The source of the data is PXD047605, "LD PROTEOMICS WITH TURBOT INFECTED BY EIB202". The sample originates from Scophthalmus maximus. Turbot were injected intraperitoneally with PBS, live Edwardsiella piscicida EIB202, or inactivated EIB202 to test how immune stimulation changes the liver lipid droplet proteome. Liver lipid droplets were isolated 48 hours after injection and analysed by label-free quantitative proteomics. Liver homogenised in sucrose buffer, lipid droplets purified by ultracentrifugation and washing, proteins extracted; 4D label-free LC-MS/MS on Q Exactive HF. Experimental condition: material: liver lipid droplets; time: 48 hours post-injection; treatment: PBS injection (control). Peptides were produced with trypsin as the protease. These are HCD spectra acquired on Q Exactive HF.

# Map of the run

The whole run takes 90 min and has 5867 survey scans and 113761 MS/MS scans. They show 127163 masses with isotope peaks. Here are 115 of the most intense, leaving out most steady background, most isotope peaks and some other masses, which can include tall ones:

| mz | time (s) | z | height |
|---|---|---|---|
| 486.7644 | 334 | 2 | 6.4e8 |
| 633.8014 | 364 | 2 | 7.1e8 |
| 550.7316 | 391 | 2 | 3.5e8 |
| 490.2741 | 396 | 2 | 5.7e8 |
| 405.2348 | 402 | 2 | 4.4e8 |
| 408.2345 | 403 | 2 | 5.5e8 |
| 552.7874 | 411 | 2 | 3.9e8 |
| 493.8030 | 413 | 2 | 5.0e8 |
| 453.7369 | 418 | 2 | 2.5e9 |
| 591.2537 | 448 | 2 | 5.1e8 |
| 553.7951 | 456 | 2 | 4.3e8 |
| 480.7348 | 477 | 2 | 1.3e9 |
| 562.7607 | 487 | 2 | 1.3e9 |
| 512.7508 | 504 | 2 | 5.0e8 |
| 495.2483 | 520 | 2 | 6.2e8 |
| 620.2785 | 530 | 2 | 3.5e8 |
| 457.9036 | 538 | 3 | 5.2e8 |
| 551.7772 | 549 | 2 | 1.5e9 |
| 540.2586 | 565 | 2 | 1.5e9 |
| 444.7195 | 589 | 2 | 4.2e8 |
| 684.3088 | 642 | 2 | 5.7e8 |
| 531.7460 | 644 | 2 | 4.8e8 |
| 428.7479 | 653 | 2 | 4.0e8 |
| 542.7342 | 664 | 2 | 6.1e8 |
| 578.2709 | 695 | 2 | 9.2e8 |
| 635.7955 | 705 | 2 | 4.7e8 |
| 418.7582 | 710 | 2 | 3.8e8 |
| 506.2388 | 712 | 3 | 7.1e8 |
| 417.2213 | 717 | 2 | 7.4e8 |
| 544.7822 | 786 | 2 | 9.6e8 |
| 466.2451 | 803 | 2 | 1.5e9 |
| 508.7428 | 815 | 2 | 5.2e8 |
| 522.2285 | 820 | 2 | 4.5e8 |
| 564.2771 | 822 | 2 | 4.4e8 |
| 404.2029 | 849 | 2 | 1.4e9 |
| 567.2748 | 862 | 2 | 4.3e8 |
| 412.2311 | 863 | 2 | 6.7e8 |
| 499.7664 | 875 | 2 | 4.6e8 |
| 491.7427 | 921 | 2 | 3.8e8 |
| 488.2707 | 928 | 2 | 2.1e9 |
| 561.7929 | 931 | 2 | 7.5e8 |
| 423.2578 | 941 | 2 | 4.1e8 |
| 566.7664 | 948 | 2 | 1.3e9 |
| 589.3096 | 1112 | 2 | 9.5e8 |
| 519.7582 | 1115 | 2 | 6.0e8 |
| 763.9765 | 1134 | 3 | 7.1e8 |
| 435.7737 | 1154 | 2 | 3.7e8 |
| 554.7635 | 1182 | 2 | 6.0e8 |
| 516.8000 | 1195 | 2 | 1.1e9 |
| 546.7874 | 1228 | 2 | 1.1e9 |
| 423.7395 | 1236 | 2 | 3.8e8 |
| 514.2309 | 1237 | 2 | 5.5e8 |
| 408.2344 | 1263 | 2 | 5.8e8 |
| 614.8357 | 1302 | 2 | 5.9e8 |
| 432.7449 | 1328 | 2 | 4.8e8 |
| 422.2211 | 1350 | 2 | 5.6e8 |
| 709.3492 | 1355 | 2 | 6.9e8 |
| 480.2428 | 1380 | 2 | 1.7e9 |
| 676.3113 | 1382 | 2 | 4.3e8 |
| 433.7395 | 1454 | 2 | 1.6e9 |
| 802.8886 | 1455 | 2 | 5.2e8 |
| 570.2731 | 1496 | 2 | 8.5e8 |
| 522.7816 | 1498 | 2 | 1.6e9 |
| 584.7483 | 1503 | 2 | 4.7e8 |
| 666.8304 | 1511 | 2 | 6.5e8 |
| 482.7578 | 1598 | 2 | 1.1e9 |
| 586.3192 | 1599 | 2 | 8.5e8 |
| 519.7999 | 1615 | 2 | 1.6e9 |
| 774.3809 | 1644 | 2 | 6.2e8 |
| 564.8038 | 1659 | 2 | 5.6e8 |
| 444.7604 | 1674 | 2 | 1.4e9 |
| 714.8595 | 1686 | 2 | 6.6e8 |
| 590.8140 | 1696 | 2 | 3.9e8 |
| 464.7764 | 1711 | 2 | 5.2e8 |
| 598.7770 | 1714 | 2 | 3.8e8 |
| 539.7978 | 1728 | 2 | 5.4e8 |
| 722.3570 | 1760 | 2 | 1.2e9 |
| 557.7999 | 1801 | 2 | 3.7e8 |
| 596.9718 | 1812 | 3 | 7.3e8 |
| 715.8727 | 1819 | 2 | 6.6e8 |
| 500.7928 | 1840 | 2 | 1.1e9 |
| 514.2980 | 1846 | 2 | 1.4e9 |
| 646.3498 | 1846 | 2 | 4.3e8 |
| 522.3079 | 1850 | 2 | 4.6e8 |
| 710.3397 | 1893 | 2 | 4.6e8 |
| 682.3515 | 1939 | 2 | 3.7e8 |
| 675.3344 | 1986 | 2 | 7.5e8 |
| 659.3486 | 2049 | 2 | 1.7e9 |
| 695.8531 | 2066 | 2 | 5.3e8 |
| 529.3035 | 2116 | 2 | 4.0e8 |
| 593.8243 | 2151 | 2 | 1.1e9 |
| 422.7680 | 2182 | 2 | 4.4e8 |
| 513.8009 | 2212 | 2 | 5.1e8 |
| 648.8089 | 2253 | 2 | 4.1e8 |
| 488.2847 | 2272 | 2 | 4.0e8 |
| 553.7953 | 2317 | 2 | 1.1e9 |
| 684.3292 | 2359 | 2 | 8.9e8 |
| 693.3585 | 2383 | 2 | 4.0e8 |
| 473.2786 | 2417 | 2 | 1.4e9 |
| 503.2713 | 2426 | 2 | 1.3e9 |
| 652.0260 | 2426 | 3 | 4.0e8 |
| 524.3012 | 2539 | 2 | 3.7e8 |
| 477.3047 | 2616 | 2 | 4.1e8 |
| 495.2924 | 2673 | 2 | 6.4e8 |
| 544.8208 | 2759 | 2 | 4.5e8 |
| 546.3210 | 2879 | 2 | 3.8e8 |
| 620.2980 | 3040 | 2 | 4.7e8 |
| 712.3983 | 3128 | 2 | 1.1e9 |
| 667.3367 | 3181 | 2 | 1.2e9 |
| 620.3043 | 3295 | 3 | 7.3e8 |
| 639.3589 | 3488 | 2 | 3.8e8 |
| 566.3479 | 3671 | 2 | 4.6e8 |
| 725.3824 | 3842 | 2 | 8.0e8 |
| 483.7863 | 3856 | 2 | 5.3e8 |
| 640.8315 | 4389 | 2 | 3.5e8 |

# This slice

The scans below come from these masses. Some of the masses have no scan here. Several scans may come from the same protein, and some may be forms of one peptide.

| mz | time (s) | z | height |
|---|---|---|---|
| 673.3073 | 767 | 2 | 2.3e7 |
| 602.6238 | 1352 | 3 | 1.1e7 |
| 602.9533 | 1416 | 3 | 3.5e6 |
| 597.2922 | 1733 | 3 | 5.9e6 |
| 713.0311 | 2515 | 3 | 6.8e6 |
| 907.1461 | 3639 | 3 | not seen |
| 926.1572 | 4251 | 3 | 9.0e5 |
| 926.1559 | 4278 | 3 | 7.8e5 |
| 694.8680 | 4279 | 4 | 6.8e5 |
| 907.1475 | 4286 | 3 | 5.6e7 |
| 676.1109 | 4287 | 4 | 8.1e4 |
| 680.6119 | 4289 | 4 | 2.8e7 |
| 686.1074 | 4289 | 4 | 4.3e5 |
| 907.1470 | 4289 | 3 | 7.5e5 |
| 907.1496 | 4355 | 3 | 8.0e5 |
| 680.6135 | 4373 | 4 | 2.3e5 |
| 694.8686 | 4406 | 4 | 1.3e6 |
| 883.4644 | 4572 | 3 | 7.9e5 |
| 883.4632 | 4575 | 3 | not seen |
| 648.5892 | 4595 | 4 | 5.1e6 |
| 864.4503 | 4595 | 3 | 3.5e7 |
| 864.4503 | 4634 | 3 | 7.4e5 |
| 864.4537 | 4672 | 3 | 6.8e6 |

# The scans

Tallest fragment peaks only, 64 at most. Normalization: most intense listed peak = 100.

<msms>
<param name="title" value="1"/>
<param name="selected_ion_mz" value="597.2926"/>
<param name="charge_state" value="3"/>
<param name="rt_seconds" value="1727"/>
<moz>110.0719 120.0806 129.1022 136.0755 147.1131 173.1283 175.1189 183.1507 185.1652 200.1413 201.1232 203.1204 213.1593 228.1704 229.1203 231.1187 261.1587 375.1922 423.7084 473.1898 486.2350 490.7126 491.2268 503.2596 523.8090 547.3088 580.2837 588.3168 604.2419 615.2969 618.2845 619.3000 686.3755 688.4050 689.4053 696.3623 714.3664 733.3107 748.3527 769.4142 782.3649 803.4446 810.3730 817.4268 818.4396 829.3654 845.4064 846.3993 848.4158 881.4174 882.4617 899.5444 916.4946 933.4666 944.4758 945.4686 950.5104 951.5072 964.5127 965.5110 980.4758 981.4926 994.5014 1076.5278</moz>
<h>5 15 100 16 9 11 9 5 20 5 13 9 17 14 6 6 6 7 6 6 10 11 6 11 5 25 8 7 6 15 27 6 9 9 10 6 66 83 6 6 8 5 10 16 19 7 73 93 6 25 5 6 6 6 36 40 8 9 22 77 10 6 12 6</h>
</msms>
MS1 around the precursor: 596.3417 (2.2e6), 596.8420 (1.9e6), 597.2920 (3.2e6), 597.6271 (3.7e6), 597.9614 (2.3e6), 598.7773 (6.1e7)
Rank 1: KIEDEVMVLDDQNNK
Posterior probability: 99%
Protein: Myosin-9 (LOC118288546, A0A8D2ZMV8)
Fragment assignments:
* 129.1022 = y1-H2O
* 147.1131 = y1
* 185.1652 = int VL-CO
* 201.1232 = int EV-CO
* 203.1204 = int VM-CO
* 213.1593 = int VL
* 229.1203 = int EV
* 231.1187 = int VM
* 261.1587 = y2
* 375.1922 = y3
* 423.7084 = y7^2+
* 473.1898 = int EDEV
* 486.2350 = y4-NH3
* 503.2596 = y4
* 615.2969 = b5
* 618.2845 = y5
* 686.3755 = a6
* 696.3623 = b6-H2O
* 714.3664 = b6
* 733.3107 = y6
* 829.3654 = y7-NH3
* 845.4064 = b7
* 846.3993 = y7
* 944.4758 = b8
* 945.4686 = y8

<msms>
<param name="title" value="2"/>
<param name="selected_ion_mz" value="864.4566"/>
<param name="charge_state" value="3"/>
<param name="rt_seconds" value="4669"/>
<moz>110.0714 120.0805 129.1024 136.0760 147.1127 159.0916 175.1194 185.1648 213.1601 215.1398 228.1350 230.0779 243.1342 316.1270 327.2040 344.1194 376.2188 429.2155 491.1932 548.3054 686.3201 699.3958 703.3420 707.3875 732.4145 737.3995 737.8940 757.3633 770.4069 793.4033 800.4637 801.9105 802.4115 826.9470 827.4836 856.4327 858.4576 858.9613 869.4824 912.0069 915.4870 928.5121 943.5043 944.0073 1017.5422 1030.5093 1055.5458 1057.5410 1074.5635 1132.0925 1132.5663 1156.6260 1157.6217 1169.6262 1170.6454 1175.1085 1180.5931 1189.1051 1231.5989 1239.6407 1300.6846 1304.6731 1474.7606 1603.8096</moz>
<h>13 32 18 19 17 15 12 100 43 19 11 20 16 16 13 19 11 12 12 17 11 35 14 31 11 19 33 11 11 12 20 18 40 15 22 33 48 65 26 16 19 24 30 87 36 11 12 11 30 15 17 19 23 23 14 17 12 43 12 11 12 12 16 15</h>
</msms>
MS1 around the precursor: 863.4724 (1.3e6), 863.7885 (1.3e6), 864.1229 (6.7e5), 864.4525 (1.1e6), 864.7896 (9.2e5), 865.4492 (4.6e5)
Rank 1: IEGDVTEIHDQIAELQAQIAELR
Posterior probability: 90%
Protein: Myosin-9 (LOC118288546, A0A8D2ZMV8)
Fragment assignments:
* 110.0714 = imm H
* 175.1194 = y1
* 215.1398 = a2
* 243.1342 = b2
* 800.4637 = y7
* 858.9613 = y15-H2O^2+
* 1170.6454 = y10
* 1175.1085 = y21^2+

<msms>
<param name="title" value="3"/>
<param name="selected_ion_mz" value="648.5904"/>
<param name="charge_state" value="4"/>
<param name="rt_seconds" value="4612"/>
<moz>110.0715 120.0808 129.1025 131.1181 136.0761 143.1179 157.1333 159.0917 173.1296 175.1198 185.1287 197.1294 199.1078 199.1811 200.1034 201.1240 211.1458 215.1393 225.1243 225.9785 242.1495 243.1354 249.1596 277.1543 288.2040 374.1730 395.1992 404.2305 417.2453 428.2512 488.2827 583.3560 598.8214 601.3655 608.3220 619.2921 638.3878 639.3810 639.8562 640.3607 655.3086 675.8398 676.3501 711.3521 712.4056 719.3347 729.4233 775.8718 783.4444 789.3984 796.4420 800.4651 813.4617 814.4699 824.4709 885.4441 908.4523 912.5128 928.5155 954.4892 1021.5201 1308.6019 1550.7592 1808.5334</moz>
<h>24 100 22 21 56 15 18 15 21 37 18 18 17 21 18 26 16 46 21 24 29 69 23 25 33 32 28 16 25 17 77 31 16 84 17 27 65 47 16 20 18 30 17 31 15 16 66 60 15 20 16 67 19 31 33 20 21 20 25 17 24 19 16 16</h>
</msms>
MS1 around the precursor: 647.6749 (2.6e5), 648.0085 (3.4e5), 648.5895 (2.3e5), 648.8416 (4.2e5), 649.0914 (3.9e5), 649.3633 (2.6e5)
Same neutral mass as scan 2, at another charge. The peaks in common include scan 2's b2, y1 and y7.
Rank 1: IEGDVTEIHDQIAELQAQIAELR
Posterior probability: 99%
Protein: Myosin-9 (LOC118288546, A0A8D2ZMV8)
Fragment assignments:
* 110.0715 = imm H
* 157.1333 = int IA-CO
* 173.1296 = int VT-CO
* 175.1198 = y1
* 185.1287 = int IA
* 200.1034 = int QA
* 201.1240 = int VT
* 215.1393 = a2
* 225.1243 = b2-H2O
* 242.1495 = int QI
* 243.1354 = b2
* 288.2040 = y2
* 417.2453 = y3
* 488.2827 = y4
* 583.3560 = y5-H2O
* 601.3655 = y5
* 619.2921 = b11^2+
* 675.8398 = b12^2+
* 711.3521 = b13^2+
* 712.4056 = y6-NH3
* 729.4233 = y6
* 775.8718 = b14^2+
* 783.4444 = y7-NH3
* 800.4651 = y7
* 928.5155 = y8
* 1550.7592 = b14

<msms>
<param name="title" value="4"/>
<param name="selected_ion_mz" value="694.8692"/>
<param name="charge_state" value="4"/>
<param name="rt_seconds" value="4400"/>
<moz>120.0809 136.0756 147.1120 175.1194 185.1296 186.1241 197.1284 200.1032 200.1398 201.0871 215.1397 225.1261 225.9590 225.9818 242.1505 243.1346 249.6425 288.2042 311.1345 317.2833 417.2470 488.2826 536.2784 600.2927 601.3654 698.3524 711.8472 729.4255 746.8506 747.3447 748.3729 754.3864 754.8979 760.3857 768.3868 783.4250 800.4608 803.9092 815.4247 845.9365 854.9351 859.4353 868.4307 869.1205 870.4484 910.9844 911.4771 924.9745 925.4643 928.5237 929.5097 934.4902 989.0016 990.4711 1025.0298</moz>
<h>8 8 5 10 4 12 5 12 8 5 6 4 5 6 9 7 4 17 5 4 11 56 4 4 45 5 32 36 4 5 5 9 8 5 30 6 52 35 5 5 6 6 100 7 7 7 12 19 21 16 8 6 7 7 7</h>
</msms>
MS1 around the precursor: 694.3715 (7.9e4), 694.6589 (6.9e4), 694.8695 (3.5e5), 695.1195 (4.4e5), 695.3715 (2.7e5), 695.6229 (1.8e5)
Against scan 3, this peptide measures about 185.12 Da heavier. Recurring here: scan 3's y1, y2, y3, y4, y5, y6, y7 and y8. Moved by the same mass, divided by the ion's charge: that scan's b11^2+ to 711.8472 (b12^2+ here), b12^2+ to 768.3868 (b13^2+ here), b13^2+ to 803.9092 (b14^2+ here), b14^2+ to 868.4307 (b15^2+ here).
Rank 1: [Carbamidomethyl]-KIEGDVTEIHDQIAELQAQIAELR
Posterior probability: 65%
Alternative assignments: K[Carbamidomethyl]IEGDVTEIHDQIAELQAQIAELR - 15%; something else - 20%
Protein: Myosin-9 (LOC118288546, A0A8D2ZMV8)
Fragment assignments under the best match:
* 175.1194 = y1
* 185.1296 = int IA
* 186.1241 = b1
* 200.1032 = int QA
* 201.0871 = int AE
* 215.1397 = int IE-CO
* 225.1261 = int IE-H2O
* 242.1505 = int QI
* 243.1346 = int IE
* 288.2042 = y2
* 417.2470 = y3
* 488.2826 = y4
* 536.2784 = b14^3+
* 600.2927 = b5
* 601.3654 = y5
* 711.8472 = b12^2+
* 729.4255 = y6
* 768.3868 = b13^2+
* 800.4608 = y7
* 803.9092 = b14^2+
* 859.4353 = b15-H2O^2+
* 868.4307 = b15^2+
* 924.9745 = b16^2+
* 928.5237 = y8
* 989.0016 = b17^2+

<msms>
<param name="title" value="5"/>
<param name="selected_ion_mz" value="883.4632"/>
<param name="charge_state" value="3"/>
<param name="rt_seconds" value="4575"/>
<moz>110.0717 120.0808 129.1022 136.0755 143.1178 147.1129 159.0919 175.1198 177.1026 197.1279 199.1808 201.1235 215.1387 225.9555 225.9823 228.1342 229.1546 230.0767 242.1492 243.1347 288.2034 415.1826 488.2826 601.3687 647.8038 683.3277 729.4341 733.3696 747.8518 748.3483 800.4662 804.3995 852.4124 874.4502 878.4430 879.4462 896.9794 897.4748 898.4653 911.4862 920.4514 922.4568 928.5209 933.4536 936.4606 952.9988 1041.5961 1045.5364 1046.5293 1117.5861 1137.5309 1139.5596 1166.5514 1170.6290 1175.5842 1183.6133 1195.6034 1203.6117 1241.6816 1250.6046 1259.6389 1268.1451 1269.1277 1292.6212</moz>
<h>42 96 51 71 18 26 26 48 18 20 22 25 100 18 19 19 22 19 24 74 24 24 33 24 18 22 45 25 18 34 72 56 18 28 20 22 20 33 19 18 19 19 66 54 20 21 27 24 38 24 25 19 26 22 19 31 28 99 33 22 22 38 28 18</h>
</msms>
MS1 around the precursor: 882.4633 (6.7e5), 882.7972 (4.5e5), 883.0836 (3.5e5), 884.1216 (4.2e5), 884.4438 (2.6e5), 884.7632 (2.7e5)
Rank 1: IEGDVTEIH[Carbamidomethyl]DQIAELQAQIAELR
Posterior probability: 30%
Alternative assignments: something else - 70%
Protein: Myosin-9 (LOC118288546, A0A8D2ZMV8), if the peptide is right
Fragment assignments:
* 110.0717 = imm H
* 175.1198 = y1
* 201.1235 = int VT
* 215.1387 = a2
* 242.1492 = int QI
* 243.1347 = b2
* 288.2034 = y2
* 415.1826 = b4
* 488.2826 = y4
* 601.3687 = y5
* 647.8038 = b11^2+
* 729.4341 = y6
* 800.4662 = y7
* 852.4124 = b15-NH3^2+
* 911.4862 = y8-NH3
* 928.5209 = y8
* 952.9988 = y16^2+
* 1041.5961 = y9
* 1117.5861 = y19^2+
* 1166.5514 = b10
* 1170.6290 = y10
* 1203.6117 = y21^2+
* 1241.6816 = y11
* 1259.6389 = y22-NH3^2+
* 1268.1451 = y22^2+

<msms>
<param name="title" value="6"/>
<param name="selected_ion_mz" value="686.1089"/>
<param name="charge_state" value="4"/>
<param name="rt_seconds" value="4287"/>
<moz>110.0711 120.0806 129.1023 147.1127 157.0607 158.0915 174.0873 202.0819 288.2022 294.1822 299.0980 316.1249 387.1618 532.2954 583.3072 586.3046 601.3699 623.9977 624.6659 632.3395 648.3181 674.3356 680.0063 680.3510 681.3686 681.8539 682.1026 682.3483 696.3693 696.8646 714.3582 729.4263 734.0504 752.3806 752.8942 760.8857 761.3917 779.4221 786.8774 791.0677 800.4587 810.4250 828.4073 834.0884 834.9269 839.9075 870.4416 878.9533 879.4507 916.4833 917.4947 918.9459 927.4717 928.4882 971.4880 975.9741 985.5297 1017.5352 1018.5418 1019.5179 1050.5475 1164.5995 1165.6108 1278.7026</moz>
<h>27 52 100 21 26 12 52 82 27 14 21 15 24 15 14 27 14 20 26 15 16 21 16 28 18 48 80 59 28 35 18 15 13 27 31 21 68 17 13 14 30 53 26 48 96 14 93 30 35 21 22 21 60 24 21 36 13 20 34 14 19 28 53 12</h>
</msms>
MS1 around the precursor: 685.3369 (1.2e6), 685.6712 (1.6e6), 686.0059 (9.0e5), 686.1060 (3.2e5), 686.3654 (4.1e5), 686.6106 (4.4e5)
Rank 1: no reliable match

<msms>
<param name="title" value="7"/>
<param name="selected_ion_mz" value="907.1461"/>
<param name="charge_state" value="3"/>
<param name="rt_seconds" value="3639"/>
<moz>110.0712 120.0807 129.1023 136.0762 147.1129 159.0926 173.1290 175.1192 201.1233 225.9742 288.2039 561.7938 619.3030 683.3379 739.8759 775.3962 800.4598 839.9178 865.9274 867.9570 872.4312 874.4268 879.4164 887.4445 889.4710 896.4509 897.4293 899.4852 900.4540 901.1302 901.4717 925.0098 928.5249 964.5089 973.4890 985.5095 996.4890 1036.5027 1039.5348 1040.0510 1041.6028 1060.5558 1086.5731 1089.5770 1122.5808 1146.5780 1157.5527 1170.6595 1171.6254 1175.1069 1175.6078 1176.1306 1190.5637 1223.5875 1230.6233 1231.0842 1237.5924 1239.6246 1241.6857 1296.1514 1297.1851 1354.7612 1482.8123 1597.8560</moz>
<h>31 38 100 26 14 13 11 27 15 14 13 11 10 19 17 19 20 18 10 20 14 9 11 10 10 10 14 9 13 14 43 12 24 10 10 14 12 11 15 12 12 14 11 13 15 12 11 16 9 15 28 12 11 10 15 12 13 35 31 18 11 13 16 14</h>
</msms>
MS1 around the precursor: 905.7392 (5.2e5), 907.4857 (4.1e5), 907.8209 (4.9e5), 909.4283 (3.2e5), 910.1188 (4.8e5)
Compared with scan 2, this peptide measures about 128.07 Da heavier. The peaks in common include scan 2's y1, y7, y10 and y21^2+.
Rank 1: KIEGDVTEIHDQIAELQAQIAELR
Posterior probability: 99%
Protein: Myosin-9 (LOC118288546, A0A8D2ZMV8)
Fragment assignments:
* 110.0712 = imm H
* 173.1290 = int VT-CO
* 175.1192 = y1
* 201.1233 = int VT
* 288.2039 = y2
* 561.7938 = b10^2+
* 619.3030 = b11^2+
* 683.3379 = b12^2+
* 739.8759 = b13^2+
* 775.3962 = b14^2+
* 800.4598 = y7
* 839.9178 = b15^2+
* 867.9570 = y15^2+
* 872.4312 = b8
* 887.4445 = b16-H2O^2+
* 896.4509 = b16^2+
* 901.1302 = parent-H2O^3+
* 901.4717 = parent-NH3^3+
* 928.5249 = y8
* 985.5095 = b9
* 1039.5348 = y18^2+
* 1041.6028 = y9
* 1122.5808 = b10
* 1146.5780 = y20^2+
* 1170.6595 = y10
* 1175.1069 = y21^2+
* 1175.6078 = y21^2+ iso1
* 1230.6233 = y22-H2O^2+
* 1237.5924 = b11
* 1239.6246 = y22^2+
* 1241.6857 = y11
* 1296.1514 = y23^2+
* 1354.7612 = y12
* 1482.8123 = y13
* 1597.8560 = y14

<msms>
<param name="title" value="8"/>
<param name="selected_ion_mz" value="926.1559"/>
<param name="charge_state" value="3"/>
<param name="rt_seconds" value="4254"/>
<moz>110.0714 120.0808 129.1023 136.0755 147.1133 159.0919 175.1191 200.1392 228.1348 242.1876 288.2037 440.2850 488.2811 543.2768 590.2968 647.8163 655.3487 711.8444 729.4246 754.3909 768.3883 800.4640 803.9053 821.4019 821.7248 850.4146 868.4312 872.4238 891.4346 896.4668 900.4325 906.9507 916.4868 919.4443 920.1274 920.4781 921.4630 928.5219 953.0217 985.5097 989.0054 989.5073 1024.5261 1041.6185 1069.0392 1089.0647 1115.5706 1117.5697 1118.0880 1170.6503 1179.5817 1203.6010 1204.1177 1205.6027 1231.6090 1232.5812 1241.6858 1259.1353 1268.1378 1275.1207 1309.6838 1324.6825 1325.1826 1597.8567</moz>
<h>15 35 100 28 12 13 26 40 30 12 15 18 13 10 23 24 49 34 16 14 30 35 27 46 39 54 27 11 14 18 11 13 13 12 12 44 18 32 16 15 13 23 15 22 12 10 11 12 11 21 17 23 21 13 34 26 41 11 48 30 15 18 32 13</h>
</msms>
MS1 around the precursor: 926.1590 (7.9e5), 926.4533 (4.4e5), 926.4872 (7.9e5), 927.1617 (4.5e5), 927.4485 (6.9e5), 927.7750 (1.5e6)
Compared with scan 7, this peptide measures about 57.03 Da heavier. The peaks in common include that scan's y1, y2, y7, y8, y9, y10, y11 and y14. Moved by the same mass, divided by the ion's charge: scan 7's b10^2+ to 590.2968, b11^2+ to 647.8163, b12^2+ to 711.8444, b13^2+ to 768.3883, b14^2+ to 803.9053.
Rank 1: KIEGDVTEIH[Carbamidomethyl]DQIAELQAQIAELR
Posterior probability: 90%
Protein: Myosin-9 (LOC118288546, A0A8D2ZMV8)
Fragment assignments:
* 110.0714 = imm H
* 175.1191 = y1
* 242.1876 = b2
* 288.2037 = y2
* 488.2811 = y4
* 543.2768 = b5
* 590.2968 = b10^2+
* 647.8163 = b11^2+
* 711.8444 = b12^2+
* 729.4246 = y6
* 768.3883 = b13^2+
* 800.4640 = y7
* 803.9053 = b14^2+
* 868.4312 = b15^2+
* 872.4238 = b8
* 896.4668 = y15^2+
* 920.4781 = parent-NH3^3+
* 928.5219 = y8
* 953.0217 = y16^2+
* 985.5097 = b9
* 989.0054 = b17^2+
* 989.5073 = b17^2+ iso1
* 1024.5261 = b18^2+
* 1041.6185 = y9
* 1170.6503 = y10
* 1179.5817 = b10
* 1203.6010 = y21^2+
* 1241.6858 = y11
* 1259.1353 = y22-H2O^2+
* 1268.1378 = y22^2+
* 1324.6825 = y23^2+
* 1325.1826 = y23^2+ iso1
* 1597.8567 = y14

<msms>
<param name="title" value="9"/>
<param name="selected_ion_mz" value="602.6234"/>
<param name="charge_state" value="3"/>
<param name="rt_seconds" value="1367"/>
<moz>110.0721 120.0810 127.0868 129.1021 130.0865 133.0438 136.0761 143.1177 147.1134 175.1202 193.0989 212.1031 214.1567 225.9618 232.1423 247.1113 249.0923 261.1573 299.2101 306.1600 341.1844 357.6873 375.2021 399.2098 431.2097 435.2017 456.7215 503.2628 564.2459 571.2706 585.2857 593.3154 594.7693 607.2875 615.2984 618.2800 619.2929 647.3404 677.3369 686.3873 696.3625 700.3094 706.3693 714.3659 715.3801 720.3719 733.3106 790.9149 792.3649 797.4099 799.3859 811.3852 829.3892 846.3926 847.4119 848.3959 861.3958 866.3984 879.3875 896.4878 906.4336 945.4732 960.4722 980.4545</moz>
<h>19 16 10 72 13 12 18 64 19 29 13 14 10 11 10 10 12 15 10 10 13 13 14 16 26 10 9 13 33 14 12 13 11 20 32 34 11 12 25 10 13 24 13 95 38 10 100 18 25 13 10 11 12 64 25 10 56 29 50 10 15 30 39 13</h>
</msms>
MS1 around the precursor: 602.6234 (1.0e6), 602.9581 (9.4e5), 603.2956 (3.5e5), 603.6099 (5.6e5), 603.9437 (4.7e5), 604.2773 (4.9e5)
Against scan 1, the neutral mass is about 15.99 Da heavier. Recurring here: that scan's y1, y2, y3, y4, y5, y6, y7 and y8. Moved by the same mass: that scan's b7 to 861.3958, b8 to 960.4722.
Rank 1: KIEDEVM[Oxidation]VLDDQNNK
Posterior probability: 99%
Protein: Myosin-9 (LOC118288546, A0A8D2ZMV8)
Fragment assignments:
* 129.1021 = y1-H2O
* 130.0865 = y1-NH3
* 147.1134 = y1
* 261.1573 = y2
* 357.6873 = b6^2+
* 375.2021 = y3
* 431.2097 = b7^2+
* 503.2628 = y4
* 615.2984 = b5
* 618.2800 = y5
* 696.3625 = b6-H2O
* 714.3659 = b6
* 733.3106 = y6
* 797.4099 = b7-CH4SO
* 846.3926 = y7
* 861.3958 = b7
* 945.4732 = y8
* 960.4722 = b8

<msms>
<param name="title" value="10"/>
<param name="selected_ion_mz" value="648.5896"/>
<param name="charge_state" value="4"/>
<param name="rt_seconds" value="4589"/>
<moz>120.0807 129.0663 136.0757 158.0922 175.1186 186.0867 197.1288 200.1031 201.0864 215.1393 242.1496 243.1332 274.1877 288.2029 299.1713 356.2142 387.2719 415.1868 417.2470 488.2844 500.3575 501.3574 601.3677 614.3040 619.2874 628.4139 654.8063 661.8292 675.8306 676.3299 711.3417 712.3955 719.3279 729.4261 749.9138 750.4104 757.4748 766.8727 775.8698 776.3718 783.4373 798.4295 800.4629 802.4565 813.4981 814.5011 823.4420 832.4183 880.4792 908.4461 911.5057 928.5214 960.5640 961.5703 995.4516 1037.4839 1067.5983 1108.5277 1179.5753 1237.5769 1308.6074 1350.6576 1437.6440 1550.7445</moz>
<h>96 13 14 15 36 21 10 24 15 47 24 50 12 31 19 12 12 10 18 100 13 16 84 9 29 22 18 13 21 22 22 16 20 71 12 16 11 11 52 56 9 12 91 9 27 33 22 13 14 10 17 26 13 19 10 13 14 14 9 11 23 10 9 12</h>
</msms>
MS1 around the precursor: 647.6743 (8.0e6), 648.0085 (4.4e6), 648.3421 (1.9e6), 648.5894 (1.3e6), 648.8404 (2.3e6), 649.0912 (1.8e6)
Same precursor as scan 3 and at about the same time. Shared peaks include scan 3's y1, y2, y3, y4, y5, y6, y7 and y8.
Rank 1: IEGDVTEIHDQIAELQAQIAELR
Posterior probability: 99%
Protein: Myosin-9 (LOC118288546, A0A8D2ZMV8)
Fragment assignments:
* 158.0922 = y1-NH3
* 175.1186 = y1
* 200.1031 = int QA
* 201.0864 = int AE
* 215.1393 = a2
* 242.1496 = int QI
* 243.1332 = b2
* 288.2029 = y2
* 356.2142 = y6-H2O^2+
* 415.1868 = b4
* 417.2470 = y3
* 488.2844 = y4
* 601.3677 = y5
* 619.2874 = b11^2+
* 675.8306 = b12^2+
* 676.3299 = b12^2+ iso1
* 711.3417 = b13^2+
* 712.3955 = y6-NH3
* 729.4261 = y6
* 766.8727 = b14-H2O^2+
* 775.8698 = b14^2+
* 776.3718 = b14^2+ iso1
* 783.4373 = y7-NH3
* 800.4629 = y7
* 832.4183 = b15^2+
* 911.5057 = y8-NH3
* 928.5214 = y8
* 1237.5769 = b11
* 1350.6576 = b12
* 1550.7445 = b14
Further peaks fit a co-eluting peptide: AGTFQAFEQFGQQLLVR, 3+, precursor 647.34. Ions: b2 129.0663, y2 274.1877, y3 387.2719, y4 500.3575, y5 628.4139, y7 813.4981, y8 960.5640

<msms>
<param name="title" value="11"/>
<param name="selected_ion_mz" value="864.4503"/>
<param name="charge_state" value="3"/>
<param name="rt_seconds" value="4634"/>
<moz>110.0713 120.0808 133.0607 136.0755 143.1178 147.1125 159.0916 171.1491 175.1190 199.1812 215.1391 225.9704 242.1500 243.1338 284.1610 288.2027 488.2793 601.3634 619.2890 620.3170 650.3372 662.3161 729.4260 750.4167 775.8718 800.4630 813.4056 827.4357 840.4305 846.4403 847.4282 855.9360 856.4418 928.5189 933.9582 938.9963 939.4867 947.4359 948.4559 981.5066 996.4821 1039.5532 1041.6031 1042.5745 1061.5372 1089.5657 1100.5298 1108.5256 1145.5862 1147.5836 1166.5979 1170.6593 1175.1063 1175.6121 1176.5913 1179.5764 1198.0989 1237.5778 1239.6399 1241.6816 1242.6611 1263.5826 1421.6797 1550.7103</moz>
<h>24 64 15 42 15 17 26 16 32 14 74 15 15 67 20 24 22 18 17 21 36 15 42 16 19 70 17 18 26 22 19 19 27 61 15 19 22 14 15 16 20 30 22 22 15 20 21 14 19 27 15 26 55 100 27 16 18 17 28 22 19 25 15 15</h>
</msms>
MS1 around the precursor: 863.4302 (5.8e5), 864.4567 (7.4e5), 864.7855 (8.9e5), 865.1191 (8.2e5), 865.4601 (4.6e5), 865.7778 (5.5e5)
Same neutral mass as scan 10, in a different charge state. Recurring here: that scan's b14^2+, y1, y2, y4, y5, y6, y7 and y8.
Rank 1: IEGDVTEIHDQIAELQAQIAELR
Posterior probability: 99%
Protein: Myosin-9 (LOC118288546, A0A8D2ZMV8)
Fragment assignments:
* 110.0713 = imm H
* 175.1190 = y1
* 215.1391 = a2
* 242.1500 = int QI
* 243.1338 = b2
* 288.2027 = y2
* 488.2793 = y4
* 601.3634 = y5
* 619.2890 = b11^2+
* 729.4260 = y6
* 775.8718 = b14^2+
* 800.4630 = y7
* 928.5189 = y8
* 1039.5532 = y18^2+
* 1041.6031 = y9
* 1166.5979 = y21-NH3^2+
* 1170.6593 = y10
* 1175.1063 = y21^2+
* 1175.6121 = y21^2+ iso1
* 1237.5778 = b11
* 1239.6399 = y22^2+
* 1241.6816 = y11
* 1421.6797 = b13
* 1550.7103 = b14

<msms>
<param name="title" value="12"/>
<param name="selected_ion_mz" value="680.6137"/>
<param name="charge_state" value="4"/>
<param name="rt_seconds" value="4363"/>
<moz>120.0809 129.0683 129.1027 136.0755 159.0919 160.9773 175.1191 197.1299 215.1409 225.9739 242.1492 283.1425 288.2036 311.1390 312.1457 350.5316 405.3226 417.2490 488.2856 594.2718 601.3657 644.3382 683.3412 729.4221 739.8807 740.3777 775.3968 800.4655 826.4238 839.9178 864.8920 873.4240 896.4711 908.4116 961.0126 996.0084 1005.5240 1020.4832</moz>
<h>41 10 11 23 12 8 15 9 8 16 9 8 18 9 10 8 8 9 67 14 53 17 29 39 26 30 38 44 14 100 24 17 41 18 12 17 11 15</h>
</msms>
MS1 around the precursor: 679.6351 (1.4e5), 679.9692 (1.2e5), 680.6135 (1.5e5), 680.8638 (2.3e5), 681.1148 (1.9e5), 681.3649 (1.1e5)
The same neutral mass as scan 7, in a different charge state, but 12 min later. Recurring here: scan 7's b12^2+, b13^2+, b14^2+, b15^2+, b16^2+, y1, y2 and y7.
Rank 1: KIEGDVTEIHDQIAELQAQIAELR
Posterior probability: 99%
Protein: Myosin-9 (LOC118288546, A0A8D2ZMV8)
Fragment assignments:
* 175.1191 = y1
* 242.1492 = int QI
* 288.2036 = y2
* 417.2490 = y3
* 488.2856 = y4
* 601.3657 = y5
* 683.3412 = b12^2+
* 729.4221 = y6
* 739.8807 = b13^2+
* 740.3777 = b13^2+ iso1
* 775.3968 = b14^2+
* 800.4655 = y7
* 839.9178 = b15^2+
* 896.4711 = b16^2+
* 996.0084 = b18^2+

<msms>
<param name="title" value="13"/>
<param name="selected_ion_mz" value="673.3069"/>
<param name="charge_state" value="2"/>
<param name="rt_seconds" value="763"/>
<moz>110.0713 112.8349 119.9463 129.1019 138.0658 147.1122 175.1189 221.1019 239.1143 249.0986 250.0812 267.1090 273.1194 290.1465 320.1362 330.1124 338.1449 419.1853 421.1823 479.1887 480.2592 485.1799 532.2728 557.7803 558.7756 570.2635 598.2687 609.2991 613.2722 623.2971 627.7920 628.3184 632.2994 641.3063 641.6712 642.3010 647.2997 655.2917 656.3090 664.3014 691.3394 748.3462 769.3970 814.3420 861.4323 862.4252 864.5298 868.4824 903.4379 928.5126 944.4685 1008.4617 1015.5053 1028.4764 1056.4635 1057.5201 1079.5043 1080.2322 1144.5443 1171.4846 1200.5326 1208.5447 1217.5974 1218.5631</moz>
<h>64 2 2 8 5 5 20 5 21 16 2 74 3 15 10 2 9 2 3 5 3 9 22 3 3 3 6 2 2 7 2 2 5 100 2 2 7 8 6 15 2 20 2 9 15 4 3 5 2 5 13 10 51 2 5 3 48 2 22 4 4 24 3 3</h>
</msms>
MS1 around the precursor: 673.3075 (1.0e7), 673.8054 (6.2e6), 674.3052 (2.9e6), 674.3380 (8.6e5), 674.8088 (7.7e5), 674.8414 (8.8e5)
Rank 1: HEAM[Oxidation]ITDLEDR
Posterior probability: 99%
Protein: Myosin-9 (LOC118288546, A0A8D2ZMV8)
Fragment assignments:
* 110.0713 = imm H
* 175.1189 = y1
* 239.1143 = a2
* 249.0986 = b2-H2O
* 267.1090 = b2
* 273.1194 = y2-NH3
* 290.1465 = y2
* 320.1362 = b3-H2O
* 338.1449 = b3
* 419.1853 = y3
* 421.1823 = b4-CH4SO
* 485.1799 = b4
* 532.2728 = y4
* 598.2687 = b5
* 641.3063 = parent-CH4SO^2+
* 647.2997 = y5
* 664.3014 = parent-H2O^2+
* 748.3462 = y6
* 814.3420 = b7
* 861.4323 = y7
* 944.4685 = y8-CH4SO
* 1008.4617 = y8
* 1015.5053 = y9-CH4SO
* 1028.4764 = a9
* 1056.4635 = b9
* 1079.5043 = y9
* 1144.5443 = y10-CH4SO
* 1171.4846 = b10
* 1208.5447 = y10

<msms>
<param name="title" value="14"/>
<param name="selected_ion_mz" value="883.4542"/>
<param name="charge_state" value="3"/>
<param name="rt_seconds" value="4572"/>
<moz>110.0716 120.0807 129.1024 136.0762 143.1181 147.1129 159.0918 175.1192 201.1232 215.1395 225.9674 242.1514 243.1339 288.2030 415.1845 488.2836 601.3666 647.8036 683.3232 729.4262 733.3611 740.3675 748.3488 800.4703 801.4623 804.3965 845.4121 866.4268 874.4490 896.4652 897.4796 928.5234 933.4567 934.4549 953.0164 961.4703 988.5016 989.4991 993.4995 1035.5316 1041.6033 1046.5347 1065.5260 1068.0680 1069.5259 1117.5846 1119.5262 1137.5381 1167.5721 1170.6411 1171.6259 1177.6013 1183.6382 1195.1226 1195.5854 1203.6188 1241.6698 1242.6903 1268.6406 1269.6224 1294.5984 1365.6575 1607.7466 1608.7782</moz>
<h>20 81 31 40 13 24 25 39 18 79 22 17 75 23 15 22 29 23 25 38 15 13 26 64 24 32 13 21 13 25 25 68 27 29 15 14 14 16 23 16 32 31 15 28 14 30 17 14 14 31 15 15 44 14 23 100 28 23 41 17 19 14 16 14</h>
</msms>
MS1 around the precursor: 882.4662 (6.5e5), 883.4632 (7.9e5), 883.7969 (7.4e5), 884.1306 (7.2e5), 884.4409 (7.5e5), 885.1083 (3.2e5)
Relative to scan 2, this peptide measures about 56.99 Da heavier. Shared peaks include that scan's b2, y1, y7 and y10. Shifted by that mass, divided by the ion's charge: scan 2's y21^2+ to 1203.6188.
Rank 1: IEGDVTEIH[Carbamidomethyl]DQIAELQAQIAELR
Posterior probability: 65%
Alternative assignments: IEGDVTEIHD[Carbamidomethyl]QIAELQAQIAELR - 10%; something else - 25%
Protein: Myosin-9 (LOC118288546, A0A8D2ZMV8), if the peptide is right
Fragment assignments under the best match:
* 110.0716 = imm H
* 175.1192 = y1
* 201.1232 = int VT
* 215.1395 = a2
* 242.1514 = int QI
* 243.1339 = b2
* 288.2030 = y2
* 415.1845 = b4
* 488.2836 = y4
* 601.3666 = y5
* 647.8036 = b11^2+
* 729.4262 = y6
* 800.4703 = y7
* 804.3965 = b14^2+
* 896.4652 = y15^2+
* 928.5234 = y8
* 953.0164 = y16^2+
* 1041.6033 = y9
* 1068.0680 = y18^2+
* 1117.5846 = y19^2+
* 1170.6411 = y10
* 1195.1226 = y21-NH3^2+
* 1203.6188 = y21^2+
* 1241.6698 = y11
* 1294.5984 = b11
* 1607.7466 = b14

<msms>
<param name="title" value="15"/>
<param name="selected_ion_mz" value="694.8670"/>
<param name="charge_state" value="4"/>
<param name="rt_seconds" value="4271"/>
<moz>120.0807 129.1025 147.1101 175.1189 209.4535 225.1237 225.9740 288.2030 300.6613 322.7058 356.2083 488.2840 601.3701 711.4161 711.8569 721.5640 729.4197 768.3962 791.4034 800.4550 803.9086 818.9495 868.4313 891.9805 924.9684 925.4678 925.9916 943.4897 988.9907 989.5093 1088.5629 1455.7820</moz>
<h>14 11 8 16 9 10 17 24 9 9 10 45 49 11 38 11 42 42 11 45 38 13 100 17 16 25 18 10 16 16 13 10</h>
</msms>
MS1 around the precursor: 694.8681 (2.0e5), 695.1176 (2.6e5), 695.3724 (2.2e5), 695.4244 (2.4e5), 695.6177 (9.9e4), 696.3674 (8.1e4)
Rank 1: not identified

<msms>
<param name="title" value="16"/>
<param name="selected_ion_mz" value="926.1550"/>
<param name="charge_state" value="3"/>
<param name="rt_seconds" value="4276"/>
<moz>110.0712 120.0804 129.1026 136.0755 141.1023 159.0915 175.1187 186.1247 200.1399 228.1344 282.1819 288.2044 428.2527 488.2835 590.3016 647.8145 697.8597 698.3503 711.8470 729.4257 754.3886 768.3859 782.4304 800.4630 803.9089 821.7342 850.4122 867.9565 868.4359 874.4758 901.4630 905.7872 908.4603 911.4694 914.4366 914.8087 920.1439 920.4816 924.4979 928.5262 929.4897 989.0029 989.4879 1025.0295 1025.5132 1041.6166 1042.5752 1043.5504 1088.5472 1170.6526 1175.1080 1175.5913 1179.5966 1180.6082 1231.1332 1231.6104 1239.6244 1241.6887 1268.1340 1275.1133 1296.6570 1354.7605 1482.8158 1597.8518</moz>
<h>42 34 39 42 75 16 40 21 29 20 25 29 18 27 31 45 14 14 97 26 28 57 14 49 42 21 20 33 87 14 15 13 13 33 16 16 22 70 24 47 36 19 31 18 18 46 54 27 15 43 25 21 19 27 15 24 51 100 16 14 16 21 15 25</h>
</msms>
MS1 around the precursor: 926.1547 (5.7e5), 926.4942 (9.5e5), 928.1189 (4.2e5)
The same precursor as scan 8 and at about the same time. A modification may sit on another residue here, which would move the fragments between the two sites. The peaks in common include scan 8's y4, y6, y7, y8, y9, y10, y11 and y14.
Rank 1: [Carbamidomethyl]-KIEGDVTEIHDQIAELQAQIAELR
Posterior probability: 75%
Alternative assignments: K[Carbamidomethyl]IEGDVTEIHDQIAELQAQIAELR - 5%; something else - 20%
Protein: Myosin-9 (LOC118288546, A0A8D2ZMV8), if the peptide is right
Fragment assignments under the best match:
* 110.0712 = imm H
* 141.1023 = b2-H2O^2+
* 175.1187 = y1
* 186.1247 = b1
* 282.1819 = b2-NH3
* 288.2044 = y2
* 428.2527 = b3
* 488.2835 = y4
* 590.3016 = b10^2+
* 647.8145 = b11^2+
* 711.8470 = b12^2+
* 729.4257 = y6
* 768.3859 = b13^2+
* 800.4630 = y7
* 803.9089 = b14^2+
* 867.9565 = y15^2+
* 868.4359 = b15^2+
* 920.1439 = parent-H2O^3+
* 920.4816 = parent-NH3^3+
* 924.4979 = y16^2+
* 928.5262 = y8
* 989.0029 = b17^2+
* 1025.5132 = b9-NH3
* 1041.6166 = y9
* 1088.5472 = b19^2+
* 1170.6526 = y10
* 1175.1080 = y21^2+
* 1179.5966 = b10
* 1180.6082 = b21^2+
* 1231.1332 = y22-NH3^2+
* 1239.6244 = y22^2+
* 1241.6887 = y11
* 1354.7605 = y12
* 1482.8158 = y13
* 1597.8518 = y14

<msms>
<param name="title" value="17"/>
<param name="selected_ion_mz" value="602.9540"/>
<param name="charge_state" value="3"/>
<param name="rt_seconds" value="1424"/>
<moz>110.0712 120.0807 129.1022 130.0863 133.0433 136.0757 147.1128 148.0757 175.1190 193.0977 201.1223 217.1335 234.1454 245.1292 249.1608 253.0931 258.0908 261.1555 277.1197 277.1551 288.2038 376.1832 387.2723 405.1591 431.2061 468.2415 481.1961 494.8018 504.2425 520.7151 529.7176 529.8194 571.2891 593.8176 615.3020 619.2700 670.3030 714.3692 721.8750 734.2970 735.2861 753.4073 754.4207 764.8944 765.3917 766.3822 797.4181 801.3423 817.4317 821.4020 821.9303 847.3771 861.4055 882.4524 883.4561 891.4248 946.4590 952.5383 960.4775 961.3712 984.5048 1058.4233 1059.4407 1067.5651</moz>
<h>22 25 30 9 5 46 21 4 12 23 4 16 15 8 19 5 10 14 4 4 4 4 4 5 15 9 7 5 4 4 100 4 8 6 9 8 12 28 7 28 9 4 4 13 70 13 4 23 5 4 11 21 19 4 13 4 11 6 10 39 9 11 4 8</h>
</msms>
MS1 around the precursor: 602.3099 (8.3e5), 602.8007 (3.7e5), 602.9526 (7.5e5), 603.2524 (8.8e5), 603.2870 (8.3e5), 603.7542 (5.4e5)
Compared with scan 9, this peptide measures about 0.99 Da heavier. The peaks in common include that scan's b5, b6, b7, b7^2+, b8, y1 and y2. Shifted by that mass: scan 9's y4 to 504.2425, y5 to 619.2700, y6 to 734.2970, y7 to 847.3771, y8 to 946.4590.
Rank 1: KIEDEVM[Oxidation]VLDDQN[Deamidated]NK
Posterior probability: 90%
Alternative assignments: KIEDEVM[Oxidation]VLDDQNN[Deamidated]K - 10%
Protein: Myosin-9 (LOC118288546, A0A8D2ZMV8)
Fragment assignments under the best match:
* 129.1022 = y1-H2O
* 130.0863 = y1-NH3
* 147.1128 = y1
* 261.1555 = y2
* 376.1832 = y3
* 431.2061 = b7^2+
* 468.2415 = b4-H2O
* 504.2425 = y4
* 615.3020 = b5
* 619.2700 = y5
* 714.3692 = b6
* 734.2970 = y6
* 847.3771 = y7
* 861.4055 = b7
* 946.4590 = y8
* 960.4775 = b8

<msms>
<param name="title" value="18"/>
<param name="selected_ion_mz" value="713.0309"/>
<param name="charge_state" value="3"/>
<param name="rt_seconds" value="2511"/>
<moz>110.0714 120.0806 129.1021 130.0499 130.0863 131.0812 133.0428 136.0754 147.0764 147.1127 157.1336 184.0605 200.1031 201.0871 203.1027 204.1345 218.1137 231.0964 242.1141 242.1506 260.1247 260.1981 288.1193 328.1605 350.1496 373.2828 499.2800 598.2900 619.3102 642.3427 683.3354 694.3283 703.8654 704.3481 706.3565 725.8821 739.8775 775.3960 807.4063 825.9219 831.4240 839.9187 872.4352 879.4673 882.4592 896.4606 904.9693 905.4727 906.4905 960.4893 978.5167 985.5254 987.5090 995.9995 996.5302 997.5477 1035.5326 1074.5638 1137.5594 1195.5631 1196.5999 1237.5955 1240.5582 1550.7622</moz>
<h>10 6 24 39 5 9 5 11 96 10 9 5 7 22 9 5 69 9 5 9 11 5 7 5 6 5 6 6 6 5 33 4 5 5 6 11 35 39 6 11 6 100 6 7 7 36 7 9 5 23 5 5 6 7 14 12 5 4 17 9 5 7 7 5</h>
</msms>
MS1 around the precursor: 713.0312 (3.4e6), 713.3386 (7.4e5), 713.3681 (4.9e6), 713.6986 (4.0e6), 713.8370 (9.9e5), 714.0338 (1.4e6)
Compared with scan 7, the neutral mass is about 582.35 Da lighter. Recurring here: that scan's b9, b11, b11^2+, b12^2+, b13^2+, b14^2+, b15^2+ and b16^2+. Moved by the same mass: scan 7's y7 to 218.1137 (y2 here).
Rank 1: KIEGDVTEIHDQIAELQAQ
Posterior probability: 99%
Protein: Myosin-9 (LOC118288546, A0A8D2ZMV8)
Fragment assignments:
* 110.0714 = imm H
* 130.0499 = y1-NH3
* 147.0764 = y1
* 200.1031 = y2-H2O
* 201.0871 = y2-NH3
* 203.1027 = int TE-CO
* 218.1137 = y2
* 231.0964 = int TE
* 242.1506 = int QI
* 328.1605 = y3-H2O
* 619.3102 = b11^2+
* 642.3427 = b6
* 683.3354 = b12^2+
* 739.8775 = b13^2+
* 775.3960 = b14^2+
* 839.9187 = b15^2+
* 872.4352 = b8
* 896.4606 = b16^2+
* 960.4893 = b17^2+
* 985.5254 = b9
* 995.9995 = b18^2+
* 1237.5955 = b11

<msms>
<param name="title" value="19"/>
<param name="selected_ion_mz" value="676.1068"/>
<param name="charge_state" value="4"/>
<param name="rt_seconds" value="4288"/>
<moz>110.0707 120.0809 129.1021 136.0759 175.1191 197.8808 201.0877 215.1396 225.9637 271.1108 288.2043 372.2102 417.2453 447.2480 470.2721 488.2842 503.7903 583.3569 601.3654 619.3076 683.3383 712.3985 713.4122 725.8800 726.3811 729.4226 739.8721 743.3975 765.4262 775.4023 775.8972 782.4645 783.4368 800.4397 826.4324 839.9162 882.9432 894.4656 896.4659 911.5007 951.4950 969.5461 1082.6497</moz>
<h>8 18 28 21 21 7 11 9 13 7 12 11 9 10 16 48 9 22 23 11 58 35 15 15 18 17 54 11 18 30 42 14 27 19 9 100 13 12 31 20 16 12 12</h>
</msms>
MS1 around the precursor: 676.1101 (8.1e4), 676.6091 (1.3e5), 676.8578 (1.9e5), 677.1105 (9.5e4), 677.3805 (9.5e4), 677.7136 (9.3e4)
Rank 1: not identified

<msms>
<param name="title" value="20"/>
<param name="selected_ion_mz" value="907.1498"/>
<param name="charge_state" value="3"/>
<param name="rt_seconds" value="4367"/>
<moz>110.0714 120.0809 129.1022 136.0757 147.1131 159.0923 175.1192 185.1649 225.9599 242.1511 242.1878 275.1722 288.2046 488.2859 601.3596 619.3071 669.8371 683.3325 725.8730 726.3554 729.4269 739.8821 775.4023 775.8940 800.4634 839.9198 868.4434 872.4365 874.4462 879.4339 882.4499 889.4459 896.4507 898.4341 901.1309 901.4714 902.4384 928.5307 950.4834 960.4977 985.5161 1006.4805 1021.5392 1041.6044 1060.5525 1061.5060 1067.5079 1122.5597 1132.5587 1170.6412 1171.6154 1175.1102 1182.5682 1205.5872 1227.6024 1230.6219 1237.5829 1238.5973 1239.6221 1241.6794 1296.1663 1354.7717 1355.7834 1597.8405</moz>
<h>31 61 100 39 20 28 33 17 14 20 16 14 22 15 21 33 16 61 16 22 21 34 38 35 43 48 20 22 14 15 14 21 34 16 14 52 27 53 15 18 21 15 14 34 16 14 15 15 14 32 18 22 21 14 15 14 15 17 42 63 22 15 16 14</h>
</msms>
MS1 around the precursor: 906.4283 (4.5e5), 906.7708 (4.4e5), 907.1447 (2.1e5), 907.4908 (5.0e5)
Same neutral mass as scan 12, at another charge and at about the same time. Recurring here: that scan's b15^2+, b16^2+, y1, y2, y4, y5, y6 and y7.
Rank 1: KIEGDVTEIHDQIAELQAQIAELR
Posterior probability: 99%
Protein: Myosin-9 (LOC118288546, A0A8D2ZMV8)
Fragment assignments:
* 110.0714 = imm H
* 175.1192 = y1
* 242.1511 = int QI
* 242.1878 = b2
* 288.2046 = y2
* 488.2859 = y4
* 601.3596 = y5
* 619.3071 = b11^2+
* 683.3325 = b12^2+
* 726.3554 = b7-NH3
* 729.4269 = y6
* 739.8821 = b13^2+
* 775.4023 = b14^2+
* 800.4634 = y7
* 839.9198 = b15^2+
* 872.4365 = b8
* 896.4507 = b16^2+
* 901.1309 = parent-H2O^3+
* 901.4714 = parent-NH3^3+
* 928.5307 = y8
* 960.4977 = b17^2+
* 985.5161 = b9
* 1041.6044 = y9
* 1122.5597 = b10
* 1170.6412 = y10
* 1175.1102 = y21^2+
* 1230.6219 = y22-H2O^2+
* 1237.5829 = b11
* 1239.6221 = y22^2+
* 1241.6794 = y11
* 1296.1663 = y23^2+
* 1354.7717 = y12
* 1355.7834 = y12 iso1
* 1597.8405 = y14

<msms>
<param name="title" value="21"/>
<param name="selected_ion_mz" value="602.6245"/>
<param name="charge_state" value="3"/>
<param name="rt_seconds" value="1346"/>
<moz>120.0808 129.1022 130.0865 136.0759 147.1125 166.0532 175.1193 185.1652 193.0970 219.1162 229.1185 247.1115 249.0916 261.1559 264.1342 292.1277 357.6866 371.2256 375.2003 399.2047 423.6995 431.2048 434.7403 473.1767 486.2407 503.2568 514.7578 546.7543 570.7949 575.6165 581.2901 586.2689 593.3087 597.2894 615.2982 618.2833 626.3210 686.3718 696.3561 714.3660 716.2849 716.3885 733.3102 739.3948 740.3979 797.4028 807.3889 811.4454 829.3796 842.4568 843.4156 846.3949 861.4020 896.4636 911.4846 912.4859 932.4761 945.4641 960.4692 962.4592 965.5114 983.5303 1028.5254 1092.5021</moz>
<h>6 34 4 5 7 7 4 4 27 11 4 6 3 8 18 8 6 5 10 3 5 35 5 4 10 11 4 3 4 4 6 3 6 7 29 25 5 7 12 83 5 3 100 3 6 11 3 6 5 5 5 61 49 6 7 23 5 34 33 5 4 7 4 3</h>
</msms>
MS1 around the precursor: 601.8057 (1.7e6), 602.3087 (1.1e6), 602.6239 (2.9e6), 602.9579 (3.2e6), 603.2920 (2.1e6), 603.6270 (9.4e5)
Same precursor as scan 9 and at about the same time. The peaks in common include scan 9's y1, y2, y3, y4, y5, y6, y7 and y8.
Rank 1: KIEDEVM[Oxidation]VLDDQNNK
Posterior probability: 99%
Protein: Myosin-9 (LOC118288546, A0A8D2ZMV8)
Fragment assignments:
* 129.1022 = y1-H2O
* 130.0865 = y1-NH3
* 147.1125 = y1
* 219.1162 = int VM[Oxidation]-CO
* 229.1185 = int EV
* 247.1115 = int VM[Oxidation]
* 261.1559 = y2
* 357.6866 = b6^2+
* 371.2256 = b3
* 375.2003 = y3
* 423.6995 = y7^2+
* 431.2048 = b7^2+
* 503.2568 = y4
* 514.7578 = y9-CH4SO^2+
* 546.7543 = y9^2+
* 581.2901 = parent-CH4SO^3+
* 597.2894 = b5-H2O
* 615.2982 = b5
* 618.2833 = y5
* 686.3718 = a6
* 696.3561 = b6-H2O
* 714.3660 = b6
* 716.2849 = y6-NH3
* 733.3102 = y6
* 797.4028 = b7-CH4SO
* 846.3949 = y7
* 861.4020 = b7
* 932.4761 = a8
* 945.4641 = y8
* 960.4692 = b8
* 1092.5021 = y9

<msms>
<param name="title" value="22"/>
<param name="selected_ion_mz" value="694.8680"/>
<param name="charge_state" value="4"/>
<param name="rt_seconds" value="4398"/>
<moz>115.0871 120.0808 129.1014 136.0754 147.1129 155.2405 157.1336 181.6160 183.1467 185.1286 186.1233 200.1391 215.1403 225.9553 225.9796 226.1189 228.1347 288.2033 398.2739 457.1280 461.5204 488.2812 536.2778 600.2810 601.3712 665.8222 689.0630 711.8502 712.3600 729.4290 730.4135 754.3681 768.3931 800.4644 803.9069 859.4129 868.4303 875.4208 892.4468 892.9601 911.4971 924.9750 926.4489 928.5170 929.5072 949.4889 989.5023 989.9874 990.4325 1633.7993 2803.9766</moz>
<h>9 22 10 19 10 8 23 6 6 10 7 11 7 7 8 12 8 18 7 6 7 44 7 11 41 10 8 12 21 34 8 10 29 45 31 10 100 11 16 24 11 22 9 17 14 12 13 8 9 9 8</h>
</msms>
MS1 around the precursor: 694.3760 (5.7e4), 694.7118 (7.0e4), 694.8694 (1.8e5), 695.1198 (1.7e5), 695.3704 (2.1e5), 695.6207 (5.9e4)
Rank 1: [Carbamidomethyl]-KIEGDVTEIHDQIAELQAQIAELR
Posterior probability: 15%
Alternative assignments: KIEGDVTEIH[Carbamidomethyl]DQIAELQAQIAELR - 10%; something else - 75%
Protein: Myosin-9 (LOC118288546, A0A8D2ZMV8), if the peptide is right
Fragment assignments under the best match:
* 157.1336 = int IA-CO
* 185.1286 = int IA
* 186.1233 = b1
* 288.2033 = y2
* 488.2812 = y4
* 536.2778 = b14^3+
* 601.3712 = y5
* 711.8502 = b12^2+
* 729.4290 = y6
* 768.3931 = b13^2+
* 800.4644 = y7
* 803.9069 = b14^2+
* 859.4129 = b15-H2O^2+
* 868.4303 = b15^2+
* 911.4971 = y8-NH3
* 924.9750 = b16^2+
* 928.5170 = y8

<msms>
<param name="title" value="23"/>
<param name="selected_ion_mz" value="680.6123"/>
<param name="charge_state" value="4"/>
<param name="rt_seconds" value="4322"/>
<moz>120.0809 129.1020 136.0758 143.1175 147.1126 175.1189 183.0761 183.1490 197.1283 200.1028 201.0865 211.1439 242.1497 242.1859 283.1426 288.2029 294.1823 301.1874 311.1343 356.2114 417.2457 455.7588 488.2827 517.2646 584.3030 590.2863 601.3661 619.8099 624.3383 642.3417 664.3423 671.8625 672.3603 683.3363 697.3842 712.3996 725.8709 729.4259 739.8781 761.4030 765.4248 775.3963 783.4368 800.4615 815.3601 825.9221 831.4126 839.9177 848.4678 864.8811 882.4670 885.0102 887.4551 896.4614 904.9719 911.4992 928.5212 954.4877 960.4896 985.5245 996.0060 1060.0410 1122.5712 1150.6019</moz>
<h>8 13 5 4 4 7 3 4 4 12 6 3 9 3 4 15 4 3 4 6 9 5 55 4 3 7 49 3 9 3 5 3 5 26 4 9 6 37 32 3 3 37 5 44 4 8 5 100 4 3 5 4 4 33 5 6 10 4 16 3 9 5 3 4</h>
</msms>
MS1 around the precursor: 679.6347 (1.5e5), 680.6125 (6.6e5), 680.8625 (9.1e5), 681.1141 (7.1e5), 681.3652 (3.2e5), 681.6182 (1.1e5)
Same neutral mass as scan 7, at another charge, but 11 min later. Shared peaks include scan 7's b13^2+, b14^2+, b15^2+, b16^2+, y1, y2, y7 and y8.
Rank 1: KIEGDVTEIHDQIAELQAQIAELR
Posterior probability: 99%
Protein: Myosin-9 (LOC118288546, A0A8D2ZMV8)
Fragment assignments:
* 175.1189 = y1
* 183.0761 = int AE-H2O
* 200.1028 = int QA
* 201.0865 = int AE
* 242.1497 = int QI
* 242.1859 = b2
* 288.2029 = y2
* 301.1874 = y5^2+
* 356.2114 = y6-H2O^2+
* 417.2457 = y3
* 455.7588 = y8-H2O^2+
* 488.2827 = y4
* 517.2646 = b14^3+
* 601.3661 = y5
* 624.3383 = b6-H2O
* 642.3417 = b6
* 664.3423 = b18^3+
* 683.3363 = b12^2+
* 712.3996 = y6-NH3
* 729.4259 = y6
* 739.8781 = b13^2+
* 775.3963 = b14^2+
* 783.4368 = y7-NH3
* 800.4615 = y7
* 839.9177 = b15^2+
* 887.4551 = b16-H2O^2+
* 896.4614 = b16^2+
* 911.4992 = y8-NH3
* 928.5212 = y8
* 960.4896 = b17^2+
* 985.5245 = b9
* 996.0060 = b18^2+
* 1060.0410 = b19^2+
* 1122.5712 = b10

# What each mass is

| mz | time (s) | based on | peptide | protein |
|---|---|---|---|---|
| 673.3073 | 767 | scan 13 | HEAM[Oxidation]ITDLEDR | Myosin-9 (A0A8D2ZMV8) |
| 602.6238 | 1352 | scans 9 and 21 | KIEDEVM[Oxidation]VLDDQNNK | Myosin-9 (A0A8D2ZMV8) |
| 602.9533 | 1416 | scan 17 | KIEDEVM[Oxidation]VLDDQN[Deamidated]NK (site uncertain) | Myosin-9 (A0A8D2ZMV8) |
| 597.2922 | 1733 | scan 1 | KIEDEVMVLDDQNNK | Myosin-9 (A0A8D2ZMV8) |
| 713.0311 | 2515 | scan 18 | KIEGDVTEIHDQIAELQAQ | Myosin-9 (A0A8D2ZMV8) |
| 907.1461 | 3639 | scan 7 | KIEGDVTEIHDQIAELQAQIAELR | Myosin-9 (A0A8D2ZMV8) |
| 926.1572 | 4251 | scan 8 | KIEGDVTEIH[Carbamidomethyl]DQIAELQAQIAELR | Myosin-9 (A0A8D2ZMV8) |
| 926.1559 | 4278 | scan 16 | [Carbamidomethyl]-KIEGDVTEIHDQIAELQAQIAELR (uncertain) | Myosin-9 (A0A8D2ZMV8), if the peptide is right |
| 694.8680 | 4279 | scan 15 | unknown | - |
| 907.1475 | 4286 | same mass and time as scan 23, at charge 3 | KIEGDVTEIHDQIAELQAQIAELR | Myosin-9 (A0A8D2ZMV8) |
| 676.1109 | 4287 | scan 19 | unknown | - |
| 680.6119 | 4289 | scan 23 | KIEGDVTEIHDQIAELQAQIAELR | Myosin-9 (A0A8D2ZMV8) |
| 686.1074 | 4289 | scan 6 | unknown | - |
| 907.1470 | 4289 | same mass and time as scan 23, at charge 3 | KIEGDVTEIHDQIAELQAQIAELR | Myosin-9 (A0A8D2ZMV8) |
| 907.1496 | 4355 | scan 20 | KIEGDVTEIHDQIAELQAQIAELR | Myosin-9 (A0A8D2ZMV8) |
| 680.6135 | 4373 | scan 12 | KIEGDVTEIHDQIAELQAQIAELR | Myosin-9 (A0A8D2ZMV8) |
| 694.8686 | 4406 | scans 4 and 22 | [Carbamidomethyl]-KIEGDVTEIHDQIAELQAQIAELR (site uncertain) | Myosin-9 (A0A8D2ZMV8) |
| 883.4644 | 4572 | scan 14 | IEGDVTEIH[Carbamidomethyl]DQIAELQAQIAELR (uncertain) | Myosin-9 (A0A8D2ZMV8), if the peptide is right |
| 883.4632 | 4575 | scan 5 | IEGDVTEIH[Carbamidomethyl]DQIAELQAQIAELR (only a guess) | Myosin-9 (A0A8D2ZMV8), if the peptide is right |
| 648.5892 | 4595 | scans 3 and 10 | IEGDVTEIHDQIAELQAQIAELR | Myosin-9 (A0A8D2ZMV8) |
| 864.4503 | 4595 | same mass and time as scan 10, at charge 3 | IEGDVTEIHDQIAELQAQIAELR | Myosin-9 (A0A8D2ZMV8) |
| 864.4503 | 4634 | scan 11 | IEGDVTEIHDQIAELQAQIAELR | Myosin-9 (A0A8D2ZMV8) |
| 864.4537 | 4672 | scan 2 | IEGDVTEIHDQIAELQAQIAELR | Myosin-9 (A0A8D2ZMV8) |

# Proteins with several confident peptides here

- Scans 1, 2, 3, 4, 7, 8, 9, 10, 11, 12, 13, 17, 18, 20, 21 and 23: 5 peptides of Myosin-9 (LOC118288546, A0A8D2ZMV8). These scans cover residues 978-992, 1028-1038 and 1055-1078 of its 1959 residues. Scans 5, 14, 16 and 22 may belong here too.